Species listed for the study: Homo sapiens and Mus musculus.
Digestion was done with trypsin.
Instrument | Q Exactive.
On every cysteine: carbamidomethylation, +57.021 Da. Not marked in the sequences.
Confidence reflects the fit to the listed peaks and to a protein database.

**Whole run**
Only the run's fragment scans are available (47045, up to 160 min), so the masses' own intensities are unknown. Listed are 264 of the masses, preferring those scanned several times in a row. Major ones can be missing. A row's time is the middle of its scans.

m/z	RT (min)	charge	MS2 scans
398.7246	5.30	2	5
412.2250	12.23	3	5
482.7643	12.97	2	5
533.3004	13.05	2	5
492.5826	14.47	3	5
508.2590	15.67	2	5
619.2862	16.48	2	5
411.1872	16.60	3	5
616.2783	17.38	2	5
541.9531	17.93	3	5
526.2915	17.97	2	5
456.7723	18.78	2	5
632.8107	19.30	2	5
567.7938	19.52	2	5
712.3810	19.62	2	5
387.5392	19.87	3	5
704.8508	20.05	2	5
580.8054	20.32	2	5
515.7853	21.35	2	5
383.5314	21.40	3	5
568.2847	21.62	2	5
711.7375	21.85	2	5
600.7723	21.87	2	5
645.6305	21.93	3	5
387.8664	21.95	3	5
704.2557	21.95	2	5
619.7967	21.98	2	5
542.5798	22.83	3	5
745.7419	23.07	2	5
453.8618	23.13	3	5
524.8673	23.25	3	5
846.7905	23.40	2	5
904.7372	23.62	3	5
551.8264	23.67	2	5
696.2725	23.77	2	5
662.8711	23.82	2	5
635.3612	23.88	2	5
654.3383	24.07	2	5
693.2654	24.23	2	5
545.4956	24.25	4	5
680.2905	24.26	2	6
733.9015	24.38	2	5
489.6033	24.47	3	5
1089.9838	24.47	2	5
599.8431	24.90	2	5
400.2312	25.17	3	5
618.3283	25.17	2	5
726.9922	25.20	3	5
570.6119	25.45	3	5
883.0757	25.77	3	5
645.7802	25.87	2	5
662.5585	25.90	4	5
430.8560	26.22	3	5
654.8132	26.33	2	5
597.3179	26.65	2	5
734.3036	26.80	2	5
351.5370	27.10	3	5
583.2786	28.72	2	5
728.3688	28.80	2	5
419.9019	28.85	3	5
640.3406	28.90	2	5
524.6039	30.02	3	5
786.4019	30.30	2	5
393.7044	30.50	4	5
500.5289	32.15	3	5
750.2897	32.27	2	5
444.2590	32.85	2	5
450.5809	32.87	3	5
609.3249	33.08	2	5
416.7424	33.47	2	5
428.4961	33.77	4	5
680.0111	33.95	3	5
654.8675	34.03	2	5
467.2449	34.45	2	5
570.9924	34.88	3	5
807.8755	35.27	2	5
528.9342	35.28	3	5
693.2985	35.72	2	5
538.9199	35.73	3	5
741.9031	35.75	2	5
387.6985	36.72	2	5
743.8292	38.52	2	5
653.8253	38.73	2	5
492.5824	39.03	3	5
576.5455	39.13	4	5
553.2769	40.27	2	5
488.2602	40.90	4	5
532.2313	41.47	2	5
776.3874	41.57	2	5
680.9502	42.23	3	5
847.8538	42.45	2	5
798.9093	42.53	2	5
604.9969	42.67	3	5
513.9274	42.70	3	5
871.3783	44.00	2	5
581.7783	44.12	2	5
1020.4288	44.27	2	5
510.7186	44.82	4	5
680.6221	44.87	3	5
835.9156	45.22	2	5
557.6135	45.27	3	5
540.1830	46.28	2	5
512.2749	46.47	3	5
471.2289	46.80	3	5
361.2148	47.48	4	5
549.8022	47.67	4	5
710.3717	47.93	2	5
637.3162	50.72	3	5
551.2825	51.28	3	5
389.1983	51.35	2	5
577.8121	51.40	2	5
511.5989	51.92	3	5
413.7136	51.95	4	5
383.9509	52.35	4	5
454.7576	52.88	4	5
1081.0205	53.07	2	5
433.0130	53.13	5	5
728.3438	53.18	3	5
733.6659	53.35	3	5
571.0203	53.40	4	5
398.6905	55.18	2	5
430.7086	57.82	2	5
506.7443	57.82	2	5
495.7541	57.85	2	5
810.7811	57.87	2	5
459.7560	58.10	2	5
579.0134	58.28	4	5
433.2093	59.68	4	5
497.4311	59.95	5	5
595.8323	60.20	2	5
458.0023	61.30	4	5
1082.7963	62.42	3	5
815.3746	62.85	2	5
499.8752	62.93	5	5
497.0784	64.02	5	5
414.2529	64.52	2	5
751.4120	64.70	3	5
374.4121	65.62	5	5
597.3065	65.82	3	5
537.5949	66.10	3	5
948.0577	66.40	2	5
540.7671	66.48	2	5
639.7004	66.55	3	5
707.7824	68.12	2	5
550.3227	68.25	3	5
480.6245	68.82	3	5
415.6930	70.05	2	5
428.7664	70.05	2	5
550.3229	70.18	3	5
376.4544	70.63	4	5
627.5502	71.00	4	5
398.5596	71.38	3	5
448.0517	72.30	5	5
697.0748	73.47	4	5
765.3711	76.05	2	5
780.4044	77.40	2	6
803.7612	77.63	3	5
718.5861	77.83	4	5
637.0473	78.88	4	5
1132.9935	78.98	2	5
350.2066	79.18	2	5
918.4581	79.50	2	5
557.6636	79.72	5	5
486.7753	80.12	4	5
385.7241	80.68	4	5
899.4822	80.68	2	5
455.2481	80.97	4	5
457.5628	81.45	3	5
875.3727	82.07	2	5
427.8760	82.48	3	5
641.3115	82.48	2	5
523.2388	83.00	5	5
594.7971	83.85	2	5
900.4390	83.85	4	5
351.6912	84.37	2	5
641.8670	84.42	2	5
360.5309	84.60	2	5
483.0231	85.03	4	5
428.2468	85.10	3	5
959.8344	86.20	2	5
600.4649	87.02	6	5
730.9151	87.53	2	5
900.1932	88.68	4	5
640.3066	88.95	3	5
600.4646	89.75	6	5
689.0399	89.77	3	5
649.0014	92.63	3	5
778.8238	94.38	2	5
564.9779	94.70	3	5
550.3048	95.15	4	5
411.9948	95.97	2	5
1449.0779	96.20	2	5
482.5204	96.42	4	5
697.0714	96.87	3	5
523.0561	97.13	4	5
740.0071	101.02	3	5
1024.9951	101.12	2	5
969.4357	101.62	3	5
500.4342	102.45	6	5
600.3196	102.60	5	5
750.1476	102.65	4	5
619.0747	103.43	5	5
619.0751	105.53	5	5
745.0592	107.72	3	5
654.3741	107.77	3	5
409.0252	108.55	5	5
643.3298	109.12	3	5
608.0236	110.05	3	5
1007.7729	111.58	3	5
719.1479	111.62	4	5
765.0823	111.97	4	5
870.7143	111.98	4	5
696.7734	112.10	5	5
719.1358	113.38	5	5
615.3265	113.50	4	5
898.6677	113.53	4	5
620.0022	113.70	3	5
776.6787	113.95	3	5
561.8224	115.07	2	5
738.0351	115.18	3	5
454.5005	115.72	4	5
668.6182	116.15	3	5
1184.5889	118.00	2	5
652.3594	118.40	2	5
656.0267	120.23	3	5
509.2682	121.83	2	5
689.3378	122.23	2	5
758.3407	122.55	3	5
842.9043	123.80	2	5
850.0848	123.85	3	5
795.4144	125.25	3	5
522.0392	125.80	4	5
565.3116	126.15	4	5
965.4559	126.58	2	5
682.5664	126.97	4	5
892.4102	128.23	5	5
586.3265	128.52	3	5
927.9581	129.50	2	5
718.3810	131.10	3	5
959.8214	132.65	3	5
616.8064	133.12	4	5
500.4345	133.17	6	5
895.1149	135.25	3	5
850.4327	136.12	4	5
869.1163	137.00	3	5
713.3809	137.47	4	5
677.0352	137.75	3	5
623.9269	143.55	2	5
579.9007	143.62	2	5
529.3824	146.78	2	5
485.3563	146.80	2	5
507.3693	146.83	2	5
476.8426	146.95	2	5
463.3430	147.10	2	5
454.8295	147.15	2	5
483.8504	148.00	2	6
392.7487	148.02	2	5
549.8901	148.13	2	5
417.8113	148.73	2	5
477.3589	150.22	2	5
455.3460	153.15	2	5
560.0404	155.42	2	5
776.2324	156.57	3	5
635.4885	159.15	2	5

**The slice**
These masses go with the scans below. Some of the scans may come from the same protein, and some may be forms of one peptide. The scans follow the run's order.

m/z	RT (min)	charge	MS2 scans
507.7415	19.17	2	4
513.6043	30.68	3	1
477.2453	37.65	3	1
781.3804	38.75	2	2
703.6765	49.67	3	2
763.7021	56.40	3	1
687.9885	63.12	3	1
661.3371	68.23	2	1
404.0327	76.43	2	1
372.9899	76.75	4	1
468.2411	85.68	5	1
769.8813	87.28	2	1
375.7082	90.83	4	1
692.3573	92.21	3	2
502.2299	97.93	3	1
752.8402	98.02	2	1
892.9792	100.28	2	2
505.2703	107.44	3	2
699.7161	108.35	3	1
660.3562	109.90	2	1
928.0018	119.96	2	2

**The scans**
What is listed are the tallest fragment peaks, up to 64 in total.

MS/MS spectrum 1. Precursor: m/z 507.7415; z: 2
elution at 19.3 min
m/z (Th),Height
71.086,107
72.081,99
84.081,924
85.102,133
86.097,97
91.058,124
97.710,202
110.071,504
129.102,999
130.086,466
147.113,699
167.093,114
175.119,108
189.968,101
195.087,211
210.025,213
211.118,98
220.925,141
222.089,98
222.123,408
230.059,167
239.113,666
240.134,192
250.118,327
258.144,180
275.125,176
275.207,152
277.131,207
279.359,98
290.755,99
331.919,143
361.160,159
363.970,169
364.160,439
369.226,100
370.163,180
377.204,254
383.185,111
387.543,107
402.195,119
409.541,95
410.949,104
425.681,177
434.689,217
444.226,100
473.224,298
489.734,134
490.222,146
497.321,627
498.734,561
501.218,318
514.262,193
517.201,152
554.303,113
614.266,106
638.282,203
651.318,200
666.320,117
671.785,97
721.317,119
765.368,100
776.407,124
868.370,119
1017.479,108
Identified fragments: none
Matches: unidentified

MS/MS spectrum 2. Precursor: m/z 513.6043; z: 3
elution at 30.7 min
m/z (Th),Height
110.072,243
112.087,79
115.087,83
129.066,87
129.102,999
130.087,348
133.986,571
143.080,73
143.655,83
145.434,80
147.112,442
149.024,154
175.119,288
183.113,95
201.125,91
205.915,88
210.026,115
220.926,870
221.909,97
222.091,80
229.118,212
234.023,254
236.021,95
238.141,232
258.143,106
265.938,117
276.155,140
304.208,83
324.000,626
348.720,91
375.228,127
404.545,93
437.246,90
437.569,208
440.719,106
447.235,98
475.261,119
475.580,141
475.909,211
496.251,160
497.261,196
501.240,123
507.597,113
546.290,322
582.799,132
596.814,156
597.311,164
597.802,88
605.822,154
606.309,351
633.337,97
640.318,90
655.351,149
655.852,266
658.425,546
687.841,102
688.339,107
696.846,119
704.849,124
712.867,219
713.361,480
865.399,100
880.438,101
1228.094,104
Identified fragments:
y1: 147.112
y2: 276.155
y5: 475.261
y6: 546.290
y11^2+: 606.309
y11^3+: 404.545
y12^2+: 655.852
y12^3+: 437.569
y13^2+: 713.361
y13^3+: 475.909
b2: 229.118
b6^2+: 375.228
b8^2+: 497.261
b11^2+: 596.814
b13^2+: 696.846
y1-H2O: 129.102
y1-NH3: 130.087
y2-H2O: 258.143
y11-H2O^2+: 597.311
y11-NH3^2+: 597.802
y13-NH3^2+: 704.849
b4-H2O: 447.235
b13-H2O^2+: 687.841
b13-NH3^2+: 688.339
a2: 201.125
precursor-H2O^3+: 507.597
imm. H: 110.072
imm. R-NH3: 112.087
Matches: {"IDVHRKEN(deam)AGAAEK": "95%"}

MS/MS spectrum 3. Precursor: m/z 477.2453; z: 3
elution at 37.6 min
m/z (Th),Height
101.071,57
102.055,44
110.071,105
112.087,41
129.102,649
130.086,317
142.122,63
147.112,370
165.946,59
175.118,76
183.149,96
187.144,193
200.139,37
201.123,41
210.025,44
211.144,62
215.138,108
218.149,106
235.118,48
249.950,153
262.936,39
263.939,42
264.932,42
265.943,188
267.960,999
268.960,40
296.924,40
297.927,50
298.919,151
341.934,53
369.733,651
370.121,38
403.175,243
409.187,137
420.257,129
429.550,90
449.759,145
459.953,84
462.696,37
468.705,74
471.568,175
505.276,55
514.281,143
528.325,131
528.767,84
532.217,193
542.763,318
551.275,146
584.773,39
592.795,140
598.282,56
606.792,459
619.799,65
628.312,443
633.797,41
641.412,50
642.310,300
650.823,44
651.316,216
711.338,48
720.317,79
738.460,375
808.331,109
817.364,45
Identified fragments:
y1: 147.112
y2: 218.149
y8^2+: 449.759
y9^2+: 514.281
b3: 403.175
b4: 532.217
b9^2+: 542.763
b10^2+: 606.792
b11^2+: 642.310
y1-H2O: 129.102
y1-NH3: 130.086
y2-H2O: 200.139
y2-NH3: 201.123
y9-H2O^2+: 505.276
y11-H2O^2+: 628.312
b10-NH3^2+: 598.282
b11-NH3^2+: 633.797
precursor-NH3^3+: 471.568
imm. Q: 101.071
imm. E: 102.055
imm. R-NH3: 112.087
Matches: {"RMDEPVRAEQAK": "90%"}

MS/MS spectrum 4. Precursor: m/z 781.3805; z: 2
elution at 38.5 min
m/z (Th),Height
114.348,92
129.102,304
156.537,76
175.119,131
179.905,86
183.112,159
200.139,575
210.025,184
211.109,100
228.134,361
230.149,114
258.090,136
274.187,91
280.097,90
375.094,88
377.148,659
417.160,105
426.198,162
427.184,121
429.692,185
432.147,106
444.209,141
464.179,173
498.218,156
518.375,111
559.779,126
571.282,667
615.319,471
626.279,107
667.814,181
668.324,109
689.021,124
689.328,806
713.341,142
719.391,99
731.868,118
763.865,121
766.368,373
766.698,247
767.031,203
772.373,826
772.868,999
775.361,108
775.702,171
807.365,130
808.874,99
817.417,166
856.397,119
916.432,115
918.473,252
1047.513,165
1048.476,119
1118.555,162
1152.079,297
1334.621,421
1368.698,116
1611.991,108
Identified fragments:
y2: 280.097
y3: 377.148
y4: 464.179
y6: 689.328
y7: 817.417
y8: 918.473
y9: 1047.513
y10: 1118.555
y10^2+: 559.779
y12: 1334.621
y12^2+: 667.814
b2: 228.134
b4: 444.209
b2-NH3: 211.109
b4-H2O: 426.198
b4-NH3: 427.184
b5-NH3: 498.218
b6-H2O: 626.279
b8-NH3: 856.397
b13-NH3^2+: 713.341
a2: 200.139
precursor-H2O^2+: 772.373
precursor-NH3^2+: 772.868
int TK: 230.149
int PC: 258.090
int TDAE: 417.160
Matches: {"QVTDAETKPKSPCT": "99%"}

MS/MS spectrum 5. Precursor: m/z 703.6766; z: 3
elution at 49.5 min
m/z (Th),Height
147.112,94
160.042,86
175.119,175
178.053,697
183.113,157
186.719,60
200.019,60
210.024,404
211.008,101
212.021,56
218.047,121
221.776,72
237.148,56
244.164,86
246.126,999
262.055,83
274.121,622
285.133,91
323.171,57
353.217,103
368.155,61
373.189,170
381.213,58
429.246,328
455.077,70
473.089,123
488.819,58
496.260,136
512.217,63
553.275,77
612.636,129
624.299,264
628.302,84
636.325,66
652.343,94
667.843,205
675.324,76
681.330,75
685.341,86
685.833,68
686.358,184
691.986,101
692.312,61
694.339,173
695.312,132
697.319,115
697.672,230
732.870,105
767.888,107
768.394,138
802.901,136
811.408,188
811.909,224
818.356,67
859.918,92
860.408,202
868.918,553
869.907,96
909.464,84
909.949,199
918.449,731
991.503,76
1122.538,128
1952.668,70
Identified fragments:
y1: 147.112
y2: 244.164
y5: 429.246
y10: 991.503
y10^2+: 496.260
y11^2+: 553.275
y13^2+: 667.843
y15^2+: 767.888
y16^2+: 811.408
y17^2+: 868.918
y18^2+: 918.449
y18^3+: 612.636
b2: 274.121
b3: 373.189
y16-NH3^2+: 802.901
y17-H2O^2+: 859.918
y18-NH3^2+: 909.949
b16-H2O^2+: 860.408
a2: 246.126
precursor-H2O^3+: 697.672
y15^2+ isotope: 768.394
y16^2+ isotope: 811.909
Matches: {"CLVDSAETKNHRPGN(deam)GAGPK": "95%"}

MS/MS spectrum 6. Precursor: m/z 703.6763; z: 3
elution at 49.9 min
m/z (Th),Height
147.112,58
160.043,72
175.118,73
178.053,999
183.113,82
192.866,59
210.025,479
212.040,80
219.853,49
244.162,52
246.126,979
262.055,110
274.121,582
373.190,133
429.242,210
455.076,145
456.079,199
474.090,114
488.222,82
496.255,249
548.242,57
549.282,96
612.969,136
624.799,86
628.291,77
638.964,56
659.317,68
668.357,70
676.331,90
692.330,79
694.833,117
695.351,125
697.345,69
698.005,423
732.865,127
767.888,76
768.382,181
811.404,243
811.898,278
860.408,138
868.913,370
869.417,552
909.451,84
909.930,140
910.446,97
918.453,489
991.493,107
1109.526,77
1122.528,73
The same precursor as scan 5 and at about the same time. Shared peaks include that scan's y2, y5, y10, y10^2+, y15^2+, y16^2+, y17^2+ and y18^2+.
Identified fragments:
y1: 147.112
y2: 244.162
y5: 429.242
y10: 991.493
y10^2+: 496.255
y15^2+: 767.888
y16^2+: 811.404
y17^2+: 868.913
y18^2+: 918.453
b2: 274.121
b3: 373.190
b4: 488.222
b11^2+: 628.291
y18-H2O^2+: 909.451
y18-NH3^2+: 909.930
b12-H2O^2+: 697.345
b16-H2O^2+: 860.408
a2: 246.126
precursor-NH3^3+: 698.005
y17^2+ isotope: 869.417
Matches: {"CLVDSAETKNHRPGN(deam)GAGPK": "95%"}

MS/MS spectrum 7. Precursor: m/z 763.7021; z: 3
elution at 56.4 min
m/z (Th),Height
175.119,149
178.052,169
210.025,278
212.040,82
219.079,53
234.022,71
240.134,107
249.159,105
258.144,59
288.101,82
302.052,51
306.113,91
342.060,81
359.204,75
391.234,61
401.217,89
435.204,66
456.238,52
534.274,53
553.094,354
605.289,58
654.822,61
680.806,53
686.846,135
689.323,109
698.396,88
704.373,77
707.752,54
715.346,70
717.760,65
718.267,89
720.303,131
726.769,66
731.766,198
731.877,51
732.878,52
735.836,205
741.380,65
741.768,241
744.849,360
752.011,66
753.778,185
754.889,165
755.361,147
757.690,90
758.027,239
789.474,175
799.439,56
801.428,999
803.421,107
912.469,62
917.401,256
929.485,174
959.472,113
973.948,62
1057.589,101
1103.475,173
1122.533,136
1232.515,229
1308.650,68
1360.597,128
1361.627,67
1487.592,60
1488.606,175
Identified fragments:
y1: 175.119
y3: 435.204
y4: 534.274
y6: 704.373
y7: 801.428
y7^2+: 401.217
y8: 929.485
y9: 1057.589
y12^2+: 686.846
b7: 715.346
b9: 917.401
b11: 1103.475
b12: 1232.515
b13: 1360.597
b13^2+: 680.806
b14^2+: 744.849
y8-NH3: 912.469
y8-H2O^2+: 456.238
b14-H2O^2+: 735.836
precursor-H2O^3+: 757.690
precursor-NH3^3+: 758.027
int EK-H2O: 240.134
int EK: 258.144
Matches: {"ARNSGTQSDGEEKQPGLVMER": "99%"}

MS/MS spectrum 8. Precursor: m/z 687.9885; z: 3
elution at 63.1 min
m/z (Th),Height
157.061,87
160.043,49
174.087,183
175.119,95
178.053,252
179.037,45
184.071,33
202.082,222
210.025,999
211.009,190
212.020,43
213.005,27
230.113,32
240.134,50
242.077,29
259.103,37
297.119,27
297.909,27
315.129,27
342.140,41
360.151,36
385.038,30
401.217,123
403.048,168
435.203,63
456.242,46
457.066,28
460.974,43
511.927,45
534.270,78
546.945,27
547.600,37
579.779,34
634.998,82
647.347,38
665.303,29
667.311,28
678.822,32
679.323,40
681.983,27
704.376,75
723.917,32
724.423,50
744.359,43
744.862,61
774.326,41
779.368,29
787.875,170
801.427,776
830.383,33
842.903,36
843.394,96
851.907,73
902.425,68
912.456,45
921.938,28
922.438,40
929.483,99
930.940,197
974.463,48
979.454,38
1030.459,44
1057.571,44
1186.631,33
Against scan 7, this peptide measures about 227.14 Da lighter. Shared peaks include that scan's y1, y3, y4, y6, y7, y7^2+, y8 and y9.
Identified fragments:
y1: 175.119
y3: 435.203
y4: 534.270
y5: 647.347
y6: 704.376
y7: 801.427
y7^2+: 401.217
y8: 929.483
y9: 1057.571
y10: 1186.631
y13^2+: 744.359
y14^2+: 787.875
y15^2+: 851.907
y16^2+: 902.425
y17^2+: 930.940
y18^2+: 974.463
b2: 202.082
b3: 259.103
b4: 360.151
y8-NH3: 912.456
y8-H2O^2+: 456.242
y14-NH3^2+: 779.368
y15-H2O^2+: 842.903
y15-NH3^2+: 843.394
y17-H2O^2+: 921.938
b2-H2O: 184.071
b3-NH3: 242.077
b4-H2O: 342.140
a2: 174.087
precursor-H2O^3+: 681.983
int TQ: 230.113
y13^2+ isotope: 744.862
y17-H2O^2+ isotope: 922.438
Matches: {"NSGTQSDGEEKQPGLVMER": "99%"}

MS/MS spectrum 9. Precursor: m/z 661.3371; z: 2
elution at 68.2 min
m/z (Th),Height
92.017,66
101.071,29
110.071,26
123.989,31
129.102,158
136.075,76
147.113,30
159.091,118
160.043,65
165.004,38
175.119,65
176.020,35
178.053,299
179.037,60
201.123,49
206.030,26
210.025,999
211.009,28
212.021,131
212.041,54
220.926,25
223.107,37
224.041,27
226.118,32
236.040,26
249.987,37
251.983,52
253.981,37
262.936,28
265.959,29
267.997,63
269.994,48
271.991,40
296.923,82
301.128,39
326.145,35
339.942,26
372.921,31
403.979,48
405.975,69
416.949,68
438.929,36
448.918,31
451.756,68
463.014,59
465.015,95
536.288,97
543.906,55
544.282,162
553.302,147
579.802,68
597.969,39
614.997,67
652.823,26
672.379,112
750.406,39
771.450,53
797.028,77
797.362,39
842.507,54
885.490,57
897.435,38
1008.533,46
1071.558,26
Identified fragments:
y1: 175.119
y5: 544.282
y6: 672.379
y7: 771.450
y8: 885.490
y9: 1071.558
y9^2+: 536.288
y10^2+: 579.802
a2: 223.107
precursor-NH3^2+: 652.823
imm. Y: 136.075
imm. W: 159.091
Matches: {"YSWNVKPNASR": "99%"}

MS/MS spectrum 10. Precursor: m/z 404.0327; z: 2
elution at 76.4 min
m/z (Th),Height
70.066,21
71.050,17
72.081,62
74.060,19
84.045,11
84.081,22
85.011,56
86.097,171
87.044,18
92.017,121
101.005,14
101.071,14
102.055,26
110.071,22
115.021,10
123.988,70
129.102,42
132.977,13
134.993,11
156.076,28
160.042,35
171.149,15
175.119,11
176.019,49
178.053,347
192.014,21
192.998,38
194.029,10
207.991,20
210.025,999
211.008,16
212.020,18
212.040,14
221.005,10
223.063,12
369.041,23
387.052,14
Identified fragments: none
Matches: not identified

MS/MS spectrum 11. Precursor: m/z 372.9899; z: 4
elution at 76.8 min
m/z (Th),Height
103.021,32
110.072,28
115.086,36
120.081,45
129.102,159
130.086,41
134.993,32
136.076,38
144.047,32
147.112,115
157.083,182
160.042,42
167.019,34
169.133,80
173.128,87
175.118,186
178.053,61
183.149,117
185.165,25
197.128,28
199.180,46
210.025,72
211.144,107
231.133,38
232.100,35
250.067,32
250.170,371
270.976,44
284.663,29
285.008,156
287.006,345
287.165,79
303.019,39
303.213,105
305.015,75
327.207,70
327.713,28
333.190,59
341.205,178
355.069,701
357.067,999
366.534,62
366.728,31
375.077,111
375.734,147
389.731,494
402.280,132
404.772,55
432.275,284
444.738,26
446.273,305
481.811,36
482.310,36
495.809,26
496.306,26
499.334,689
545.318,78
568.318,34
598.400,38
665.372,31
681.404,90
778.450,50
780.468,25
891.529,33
Identified fragments:
y1: 175.118
y2: 303.213
y3: 402.280
y4: 499.334
y4^2+: 250.170
y5: 598.400
y7^2+: 404.772
b5: 568.318
b5^2+: 284.663
b6: 681.404
b6^2+: 341.205
b7: 778.450
b7^2+: 389.731
b8^2+: 446.273
b9^2+: 495.809
y4-NH3: 482.310
Matches: {"RKGPELPLVPVKR": "99%"}

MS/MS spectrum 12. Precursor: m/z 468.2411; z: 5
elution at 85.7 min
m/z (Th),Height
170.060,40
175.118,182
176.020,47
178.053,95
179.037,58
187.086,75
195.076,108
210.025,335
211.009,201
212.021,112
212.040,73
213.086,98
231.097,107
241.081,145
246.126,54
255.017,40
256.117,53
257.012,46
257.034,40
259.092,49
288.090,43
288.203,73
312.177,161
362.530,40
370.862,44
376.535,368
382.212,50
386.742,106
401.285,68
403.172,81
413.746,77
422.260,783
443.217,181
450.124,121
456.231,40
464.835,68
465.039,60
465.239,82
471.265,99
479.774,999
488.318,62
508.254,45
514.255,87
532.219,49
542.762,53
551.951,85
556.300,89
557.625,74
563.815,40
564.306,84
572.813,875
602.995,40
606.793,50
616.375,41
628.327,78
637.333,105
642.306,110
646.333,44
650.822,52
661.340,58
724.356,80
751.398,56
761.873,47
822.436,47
Relative to scan 3, this peptide measures about 907.46 Da heavier. Recurring here: scan 3's b3, b4, b9^2+, b10^2+ and b11^2+.
Identified fragments:
y1: 175.118
y2: 312.177
y3: 443.217
y4: 556.300
b3: 403.172
b4: 532.219
b9^2+: 542.762
b10^2+: 606.793
b11^2+: 642.306
b13^3+: 514.255
b14^3+: 551.951
b13-H2O^2+: 761.873
precursor-NH3^5+: 464.835
precursor-NH3^5+ isotope: 465.039
precursor-NH3^5+ 2nd isotope: 465.239
Matches: {"RMDEPVRAEQAKEIQLMHR": "90%"}

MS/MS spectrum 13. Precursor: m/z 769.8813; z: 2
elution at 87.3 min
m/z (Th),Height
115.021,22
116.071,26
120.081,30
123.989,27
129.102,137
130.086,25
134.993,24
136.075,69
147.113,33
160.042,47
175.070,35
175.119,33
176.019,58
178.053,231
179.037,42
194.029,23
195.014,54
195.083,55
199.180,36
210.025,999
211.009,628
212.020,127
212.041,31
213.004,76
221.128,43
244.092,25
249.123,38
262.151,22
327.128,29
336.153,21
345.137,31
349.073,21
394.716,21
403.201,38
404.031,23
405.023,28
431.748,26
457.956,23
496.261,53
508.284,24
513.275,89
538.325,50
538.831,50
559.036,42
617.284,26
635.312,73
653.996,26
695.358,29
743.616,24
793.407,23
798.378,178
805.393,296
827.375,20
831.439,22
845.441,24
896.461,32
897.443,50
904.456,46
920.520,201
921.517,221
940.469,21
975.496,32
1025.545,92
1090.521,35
Identified fragments:
y1: 175.119
y4: 496.261
y7: 805.393
y7^2+: 403.201
y8: 904.456
y9: 975.496
y10: 1090.521
b2: 249.123
b3: 336.153
b6: 635.312
b6-H2O: 617.284
a2: 221.128
imm. F: 120.081
Matches: {"TFSLDAVPPDHSPR": "99%"}

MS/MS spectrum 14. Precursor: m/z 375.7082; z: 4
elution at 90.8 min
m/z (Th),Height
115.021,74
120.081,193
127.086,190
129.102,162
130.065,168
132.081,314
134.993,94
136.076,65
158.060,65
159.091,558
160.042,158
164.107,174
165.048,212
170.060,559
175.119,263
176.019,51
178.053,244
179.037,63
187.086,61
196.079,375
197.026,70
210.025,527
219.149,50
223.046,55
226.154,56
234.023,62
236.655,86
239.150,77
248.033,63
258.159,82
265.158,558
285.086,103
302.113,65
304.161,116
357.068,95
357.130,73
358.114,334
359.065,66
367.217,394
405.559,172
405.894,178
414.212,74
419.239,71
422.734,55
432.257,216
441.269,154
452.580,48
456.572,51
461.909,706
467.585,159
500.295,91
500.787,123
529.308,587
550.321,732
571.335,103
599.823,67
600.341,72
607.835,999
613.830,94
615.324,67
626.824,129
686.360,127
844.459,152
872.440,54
Identified fragments:
y1: 175.119
y2: 304.161
y3: 432.257
y4: 529.308
y4^2+: 265.158
y5: 600.341
y7: 844.459
y7^2+: 422.734
y8^2+: 500.787
y9^2+: 550.321
y9^3+: 367.217
y10^2+: 607.835
y10^3+: 405.559
y11^3+: 467.585
a2: 258.159
int PK: 226.154
int WD: 302.113
int VRPF: 500.295
imm. F: 120.081
imm. W: 159.091
y10^3+ isotope: 405.894
Matches: {"VWDVRPFAPKER": "99%"}

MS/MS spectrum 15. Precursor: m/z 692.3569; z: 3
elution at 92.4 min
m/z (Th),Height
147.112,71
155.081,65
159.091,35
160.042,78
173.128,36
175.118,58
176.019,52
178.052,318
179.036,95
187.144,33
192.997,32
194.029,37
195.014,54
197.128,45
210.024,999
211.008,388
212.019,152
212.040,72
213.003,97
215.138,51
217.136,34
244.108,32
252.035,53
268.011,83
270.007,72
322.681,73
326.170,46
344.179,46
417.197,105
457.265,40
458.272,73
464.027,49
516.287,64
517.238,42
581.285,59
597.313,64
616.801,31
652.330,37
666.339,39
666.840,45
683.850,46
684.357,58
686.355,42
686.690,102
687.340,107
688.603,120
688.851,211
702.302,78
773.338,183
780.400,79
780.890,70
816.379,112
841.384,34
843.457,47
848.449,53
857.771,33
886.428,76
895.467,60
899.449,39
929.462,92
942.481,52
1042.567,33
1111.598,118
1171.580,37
Identified fragments:
y1: 175.118
y4: 516.287
y7: 843.457
b6^2+: 417.197
b8^2+: 517.238
b9^2+: 581.285
b10^2+: 616.801
b11^2+: 666.339
b13^2+: 780.400
precursor-H2O^3+: 686.355
precursor-NH3^3+: 686.690
b11^2+ isotope: 666.840
Matches: {"FRREEDAEKAVIDLNNR": "90%"}

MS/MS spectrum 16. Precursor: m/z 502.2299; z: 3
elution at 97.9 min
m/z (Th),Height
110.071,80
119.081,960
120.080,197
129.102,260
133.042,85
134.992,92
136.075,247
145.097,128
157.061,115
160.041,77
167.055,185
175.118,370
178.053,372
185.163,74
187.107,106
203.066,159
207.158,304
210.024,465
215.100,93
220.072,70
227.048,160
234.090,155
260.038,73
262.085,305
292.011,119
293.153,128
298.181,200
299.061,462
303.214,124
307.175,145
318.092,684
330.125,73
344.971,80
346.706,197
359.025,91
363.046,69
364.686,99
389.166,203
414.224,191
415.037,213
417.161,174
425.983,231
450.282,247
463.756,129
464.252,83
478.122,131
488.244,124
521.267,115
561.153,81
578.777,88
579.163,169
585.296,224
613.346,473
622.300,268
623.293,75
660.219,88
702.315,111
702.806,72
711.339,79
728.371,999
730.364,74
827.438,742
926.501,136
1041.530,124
Identified fragments:
y1: 175.118
y2: 303.214
y3: 450.282
y4: 613.346
y4^2+: 307.175
y5: 728.371
y5^2+: 364.686
y6: 827.438
y6^2+: 414.224
y7: 926.501
y7^2+: 463.756
y8: 1041.530
y8^2+: 521.267
y9^2+: 578.777
y10^2+: 622.300
y11^2+: 702.315
b2: 262.085
b5: 579.163
y5-NH3: 711.339
b5-H2O: 561.153
b6-H2O: 660.219
a2: 234.090
int DV-CO: 187.107
int SD: 203.066
int DV: 215.100
int SDD: 318.092
int SDDV: 417.161
int CSDD: 478.122
imm. F: 120.080
imm. C(cam): 133.042
imm. Y: 136.075
Matches: {"TCSDDVVDYFKR": "99%"}

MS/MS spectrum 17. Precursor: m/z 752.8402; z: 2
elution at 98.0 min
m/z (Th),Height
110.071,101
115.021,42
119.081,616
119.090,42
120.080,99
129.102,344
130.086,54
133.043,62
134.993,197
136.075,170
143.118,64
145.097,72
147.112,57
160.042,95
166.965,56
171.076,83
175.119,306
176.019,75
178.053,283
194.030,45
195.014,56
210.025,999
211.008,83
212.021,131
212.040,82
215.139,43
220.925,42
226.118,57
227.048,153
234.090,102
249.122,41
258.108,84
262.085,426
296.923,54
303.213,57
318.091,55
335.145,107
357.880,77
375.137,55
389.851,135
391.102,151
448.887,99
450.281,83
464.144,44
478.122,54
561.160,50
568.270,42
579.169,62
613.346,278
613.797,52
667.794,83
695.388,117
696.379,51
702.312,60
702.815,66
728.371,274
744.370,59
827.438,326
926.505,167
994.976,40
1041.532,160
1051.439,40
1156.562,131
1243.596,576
Same neutral mass as scan 16, at another charge and at about the same time. Recurring here: scan 16's y2, y3, y4, y5, y6, y7, y8 and y11^2+.
Identified fragments:
y1: 175.119
y2: 303.213
y3: 450.281
y4: 613.346
y5: 728.371
y6: 827.438
y7: 926.505
y8: 1041.532
y9: 1156.562
y10: 1243.596
y11^2+: 702.312
b2: 262.085
b4: 464.144
b5: 579.169
b5-H2O: 561.160
a2: 234.090
int SDD: 318.091
int CSDD: 478.122
imm. F: 120.080
imm. C(cam): 133.043
imm. Y: 136.075
y11^2+ isotope: 702.815
Matches: {"TCSDDVVDYFKR": "99%"}

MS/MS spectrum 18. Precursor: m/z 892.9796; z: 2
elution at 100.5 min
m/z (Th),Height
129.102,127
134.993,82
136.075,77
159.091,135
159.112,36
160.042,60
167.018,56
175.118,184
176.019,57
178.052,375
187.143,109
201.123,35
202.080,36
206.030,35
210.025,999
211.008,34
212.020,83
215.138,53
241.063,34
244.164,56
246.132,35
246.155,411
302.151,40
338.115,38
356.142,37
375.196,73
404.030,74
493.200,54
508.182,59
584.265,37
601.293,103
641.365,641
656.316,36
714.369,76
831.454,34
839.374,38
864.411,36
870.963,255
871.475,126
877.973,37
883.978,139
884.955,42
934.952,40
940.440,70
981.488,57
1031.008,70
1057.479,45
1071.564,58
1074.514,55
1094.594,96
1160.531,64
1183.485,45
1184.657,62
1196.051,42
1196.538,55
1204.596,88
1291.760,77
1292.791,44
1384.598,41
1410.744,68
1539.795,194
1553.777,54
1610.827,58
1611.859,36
Identified fragments:
y1: 175.118
y2: 246.155
y3: 375.196
y5: 601.293
y6: 714.369
b2: 215.138
b10: 1071.564
b11: 1184.657
b12^2+: 641.365
b13: 1410.744
b14: 1539.795
b15: 1610.827
y5-NH3: 584.265
y9-NH3: 1094.594
y14-NH3: 1553.777
b7-H2O: 656.316
a2: 187.143
precursor-H2O^2+: 883.978
int PEE: 356.142
Matches: {"TISSDAVLQRLPEEAR": "90%"}

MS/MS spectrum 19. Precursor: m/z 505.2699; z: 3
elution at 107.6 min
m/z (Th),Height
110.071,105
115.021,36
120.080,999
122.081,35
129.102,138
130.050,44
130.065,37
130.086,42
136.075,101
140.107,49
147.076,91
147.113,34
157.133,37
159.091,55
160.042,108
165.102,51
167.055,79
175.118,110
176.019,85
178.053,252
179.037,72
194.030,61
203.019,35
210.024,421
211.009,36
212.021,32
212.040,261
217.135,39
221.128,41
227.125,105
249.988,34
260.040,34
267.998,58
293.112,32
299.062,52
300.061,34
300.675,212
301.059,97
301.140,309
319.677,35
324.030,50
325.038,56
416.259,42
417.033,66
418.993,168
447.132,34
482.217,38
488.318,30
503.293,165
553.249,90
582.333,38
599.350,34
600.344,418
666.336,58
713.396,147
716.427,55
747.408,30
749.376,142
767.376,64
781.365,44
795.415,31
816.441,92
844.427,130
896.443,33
Identified fragments:
y1: 175.118
y3: 416.259
y4: 503.293
y5: 600.344
y5^2+: 300.675
y6: 747.408
b4: 482.217
b5: 553.249
b6: 666.336
b7: 767.376
y5-H2O: 582.333
b7-H2O: 749.376
b8-H2O: 896.443
a2: 157.133
imm. H: 110.071
imm. F: 120.080
Matches: {"ALCHALTFPSLQR": "99%"}

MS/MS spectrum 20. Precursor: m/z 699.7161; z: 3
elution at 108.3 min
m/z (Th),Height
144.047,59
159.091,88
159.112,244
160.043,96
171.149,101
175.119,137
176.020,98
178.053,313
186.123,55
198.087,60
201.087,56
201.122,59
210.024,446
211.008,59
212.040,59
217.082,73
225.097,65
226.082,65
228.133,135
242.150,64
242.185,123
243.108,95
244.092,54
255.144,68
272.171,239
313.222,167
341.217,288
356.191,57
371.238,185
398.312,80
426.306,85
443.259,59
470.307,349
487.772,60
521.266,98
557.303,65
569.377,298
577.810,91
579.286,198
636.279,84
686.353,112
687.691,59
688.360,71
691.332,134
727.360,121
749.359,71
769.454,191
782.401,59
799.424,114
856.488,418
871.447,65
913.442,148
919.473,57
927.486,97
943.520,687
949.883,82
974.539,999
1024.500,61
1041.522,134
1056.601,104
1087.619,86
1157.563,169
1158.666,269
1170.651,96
Identified fragments:
y1: 175.119
y2: 272.171
y3: 371.238
y3^2+: 186.123
y4: 470.307
y5: 569.377
y7: 769.454
y8: 856.488
y9: 943.520
y10: 1056.601
y11: 1170.651
b5: 443.259
b6: 557.303
b8: 799.424
b9: 927.486
b10: 1041.522
b10^2+: 521.266
b11^2+: 577.810
y2-NH3: 255.144
y17-NH3^2+: 919.473
b8-NH3: 782.401
b10-NH3: 1024.500
int LQN: 356.191
Matches: {"GGKTVNELQNLSSAEVVVPR": "99%"}

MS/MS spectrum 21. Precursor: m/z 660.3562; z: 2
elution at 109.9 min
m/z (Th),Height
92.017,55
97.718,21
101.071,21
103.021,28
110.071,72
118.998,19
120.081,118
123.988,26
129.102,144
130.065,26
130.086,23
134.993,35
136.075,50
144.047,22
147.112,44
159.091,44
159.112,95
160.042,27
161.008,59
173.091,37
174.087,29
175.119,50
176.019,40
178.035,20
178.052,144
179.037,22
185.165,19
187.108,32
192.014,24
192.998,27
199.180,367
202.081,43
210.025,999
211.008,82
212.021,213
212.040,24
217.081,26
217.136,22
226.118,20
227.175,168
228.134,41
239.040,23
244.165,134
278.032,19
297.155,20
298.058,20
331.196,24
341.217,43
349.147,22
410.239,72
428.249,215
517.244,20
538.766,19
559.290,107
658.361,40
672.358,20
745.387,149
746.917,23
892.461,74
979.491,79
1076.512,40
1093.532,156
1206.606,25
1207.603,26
Identified fragments:
y1: 147.112
y2: 244.165
y3: 331.196
y5: 559.290
y6: 658.361
y7: 745.387
y9: 979.491
y10: 1093.532
y11: 1206.606
b2: 227.175
b3: 341.217
b4: 428.249
b8: 892.461
y1-H2O: 129.102
y1-NH3: 130.086
y10-NH3: 1076.512
b4-H2O: 410.239
a2: 199.180
int NSF: 349.147
imm. F: 120.081
y11 isotope: 1207.603
Matches: {"ILNSFSVMPSPK": "99%"}

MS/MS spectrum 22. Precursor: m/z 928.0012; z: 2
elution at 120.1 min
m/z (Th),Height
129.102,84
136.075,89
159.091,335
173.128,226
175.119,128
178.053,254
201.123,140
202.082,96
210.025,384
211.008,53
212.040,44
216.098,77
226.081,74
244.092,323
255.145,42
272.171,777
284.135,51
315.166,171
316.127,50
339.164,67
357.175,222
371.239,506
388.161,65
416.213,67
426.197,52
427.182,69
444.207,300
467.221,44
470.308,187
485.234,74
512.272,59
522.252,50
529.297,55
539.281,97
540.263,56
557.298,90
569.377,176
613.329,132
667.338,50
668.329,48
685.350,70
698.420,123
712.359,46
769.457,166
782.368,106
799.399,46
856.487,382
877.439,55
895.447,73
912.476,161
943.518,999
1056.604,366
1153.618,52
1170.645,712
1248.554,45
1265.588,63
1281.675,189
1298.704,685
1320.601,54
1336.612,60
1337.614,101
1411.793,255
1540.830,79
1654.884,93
Relative to scan 20, this peptide measures about 242.14 Da lighter. Shared peaks include that scan's y3, y4, y5, y7, y8, y9, y10 and y11. Moved by the same mass: that scan's b5 to 201.123 (b2 here), b6 to 315.166 (b3 here), b9 to 685.350 (b6 here), b10 to 799.399 (b7 here).
Identified fragments:
y1: 175.119
y2: 272.171
y3: 371.239
y4: 470.308
y5: 569.377
y6: 698.420
y7: 769.457
y8: 856.487
y9: 943.518
y10: 1056.604
y11: 1170.645
y12: 1298.704
y13: 1411.793
y14: 1540.830
y15: 1654.884
b2: 201.123
b3: 315.166
b4: 444.207
b6: 685.350
b7: 799.399
b8: 912.476
y2-NH3: 255.145
y11-NH3: 1153.618
y12-NH3: 1281.675
b4-H2O: 426.197
b4-NH3: 427.182
b5-H2O: 539.281
b5-NH3: 540.263
b6-H2O: 667.338
b6-NH3: 668.329
b7-NH3: 782.368
b8-NH3: 895.447
a2: 173.128
a4: 416.213
int NE-CO: 216.098
int NE-H2O: 226.081
int NE: 244.092
int NEL-H2O: 339.164
int NEL: 357.175
int NELQ: 485.234
Matches: {"TVNELQNLSSAEVVVPR": "99%"}

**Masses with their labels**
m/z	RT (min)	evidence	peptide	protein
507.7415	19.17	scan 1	unknown	-
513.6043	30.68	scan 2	IDVHRKEN(deam)AGAAEK	IGF2BP3 (or a close relative)
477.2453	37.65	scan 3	RMDEPVRAEQAK	LLGL2
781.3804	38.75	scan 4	QVTDAETKPKSPCT	BUB3
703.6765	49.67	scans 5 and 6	CLVDSAETKNHRPGN(deam)GAGPK	LLGL2
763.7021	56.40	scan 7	ARNSGTQSDGEEKQPGLVMER	LLGL2
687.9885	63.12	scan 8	NSGTQSDGEEKQPGLVMER	LLGL2
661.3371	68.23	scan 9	YSWNVKPNASR	DUSP11
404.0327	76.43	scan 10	unknown	-
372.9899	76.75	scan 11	RKGPELPLVPVKR	SNRNP40
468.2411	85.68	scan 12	RMDEPVRAEQAKEIQLMHR	LLGL2
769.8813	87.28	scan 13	TFSLDAVPPDHSPR	RTKN
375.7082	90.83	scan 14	VWDVRPFAPKER	SNRNP40
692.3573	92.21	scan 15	FRREEDAEKAVIDLNNR	U2AF1
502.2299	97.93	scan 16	TCSDDVVDYFKR	NSUN5
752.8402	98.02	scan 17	TCSDDVVDYFKR	NSUN5
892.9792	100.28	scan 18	TISSDAVLQRLPEEAR	LLGL2
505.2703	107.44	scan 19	ALCHALTFPSLQR	NSUN5 (or a close relative)
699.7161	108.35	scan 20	GGKTVNELQNLSSAEVVVPR	IGF2BP3
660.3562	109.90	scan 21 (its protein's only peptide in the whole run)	ILNSFSVMPSPK	Tubb1 (rests on one peptide)
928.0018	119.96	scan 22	TVNELQNLSSAEVVVPR	IGF2BP3

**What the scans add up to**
- Scans 2, 20 and 22: 3 peptides of Insulin-like growth factor 2 mRNA-binding protein 3 (IGF2BP3, O00425). These scans cover residues 229-242 and 506-525 of its 579 residues. 1 of the peptides could also come from a close relative.
- Scans 3, 5, 6, 7, 8, 12 and 18: 6 peptides of LLGL scribble cell polarity complex component 2 (LLGL2, Q6P1M3). These scans cover residues 168-183, 755-773, 933-952 and 958-978 of its 1020 residues.
- Scans 11 and 14: 2 peptides of U5 small nuclear ribonucleoprotein 40 kDa protein (SNRNP40, Q96DI7). These scans cover residues 7-19 and 261-272 of its 357 residues.
- Scans 16, 17 and 19: 2 peptides of 28S rRNA (cytosine-C(5))-methyltransferase (NSUN5, Q96P11). These scans cover residues 145-156 and 341-353 of its 429 residues. 1 of the peptides could also come from a close relative.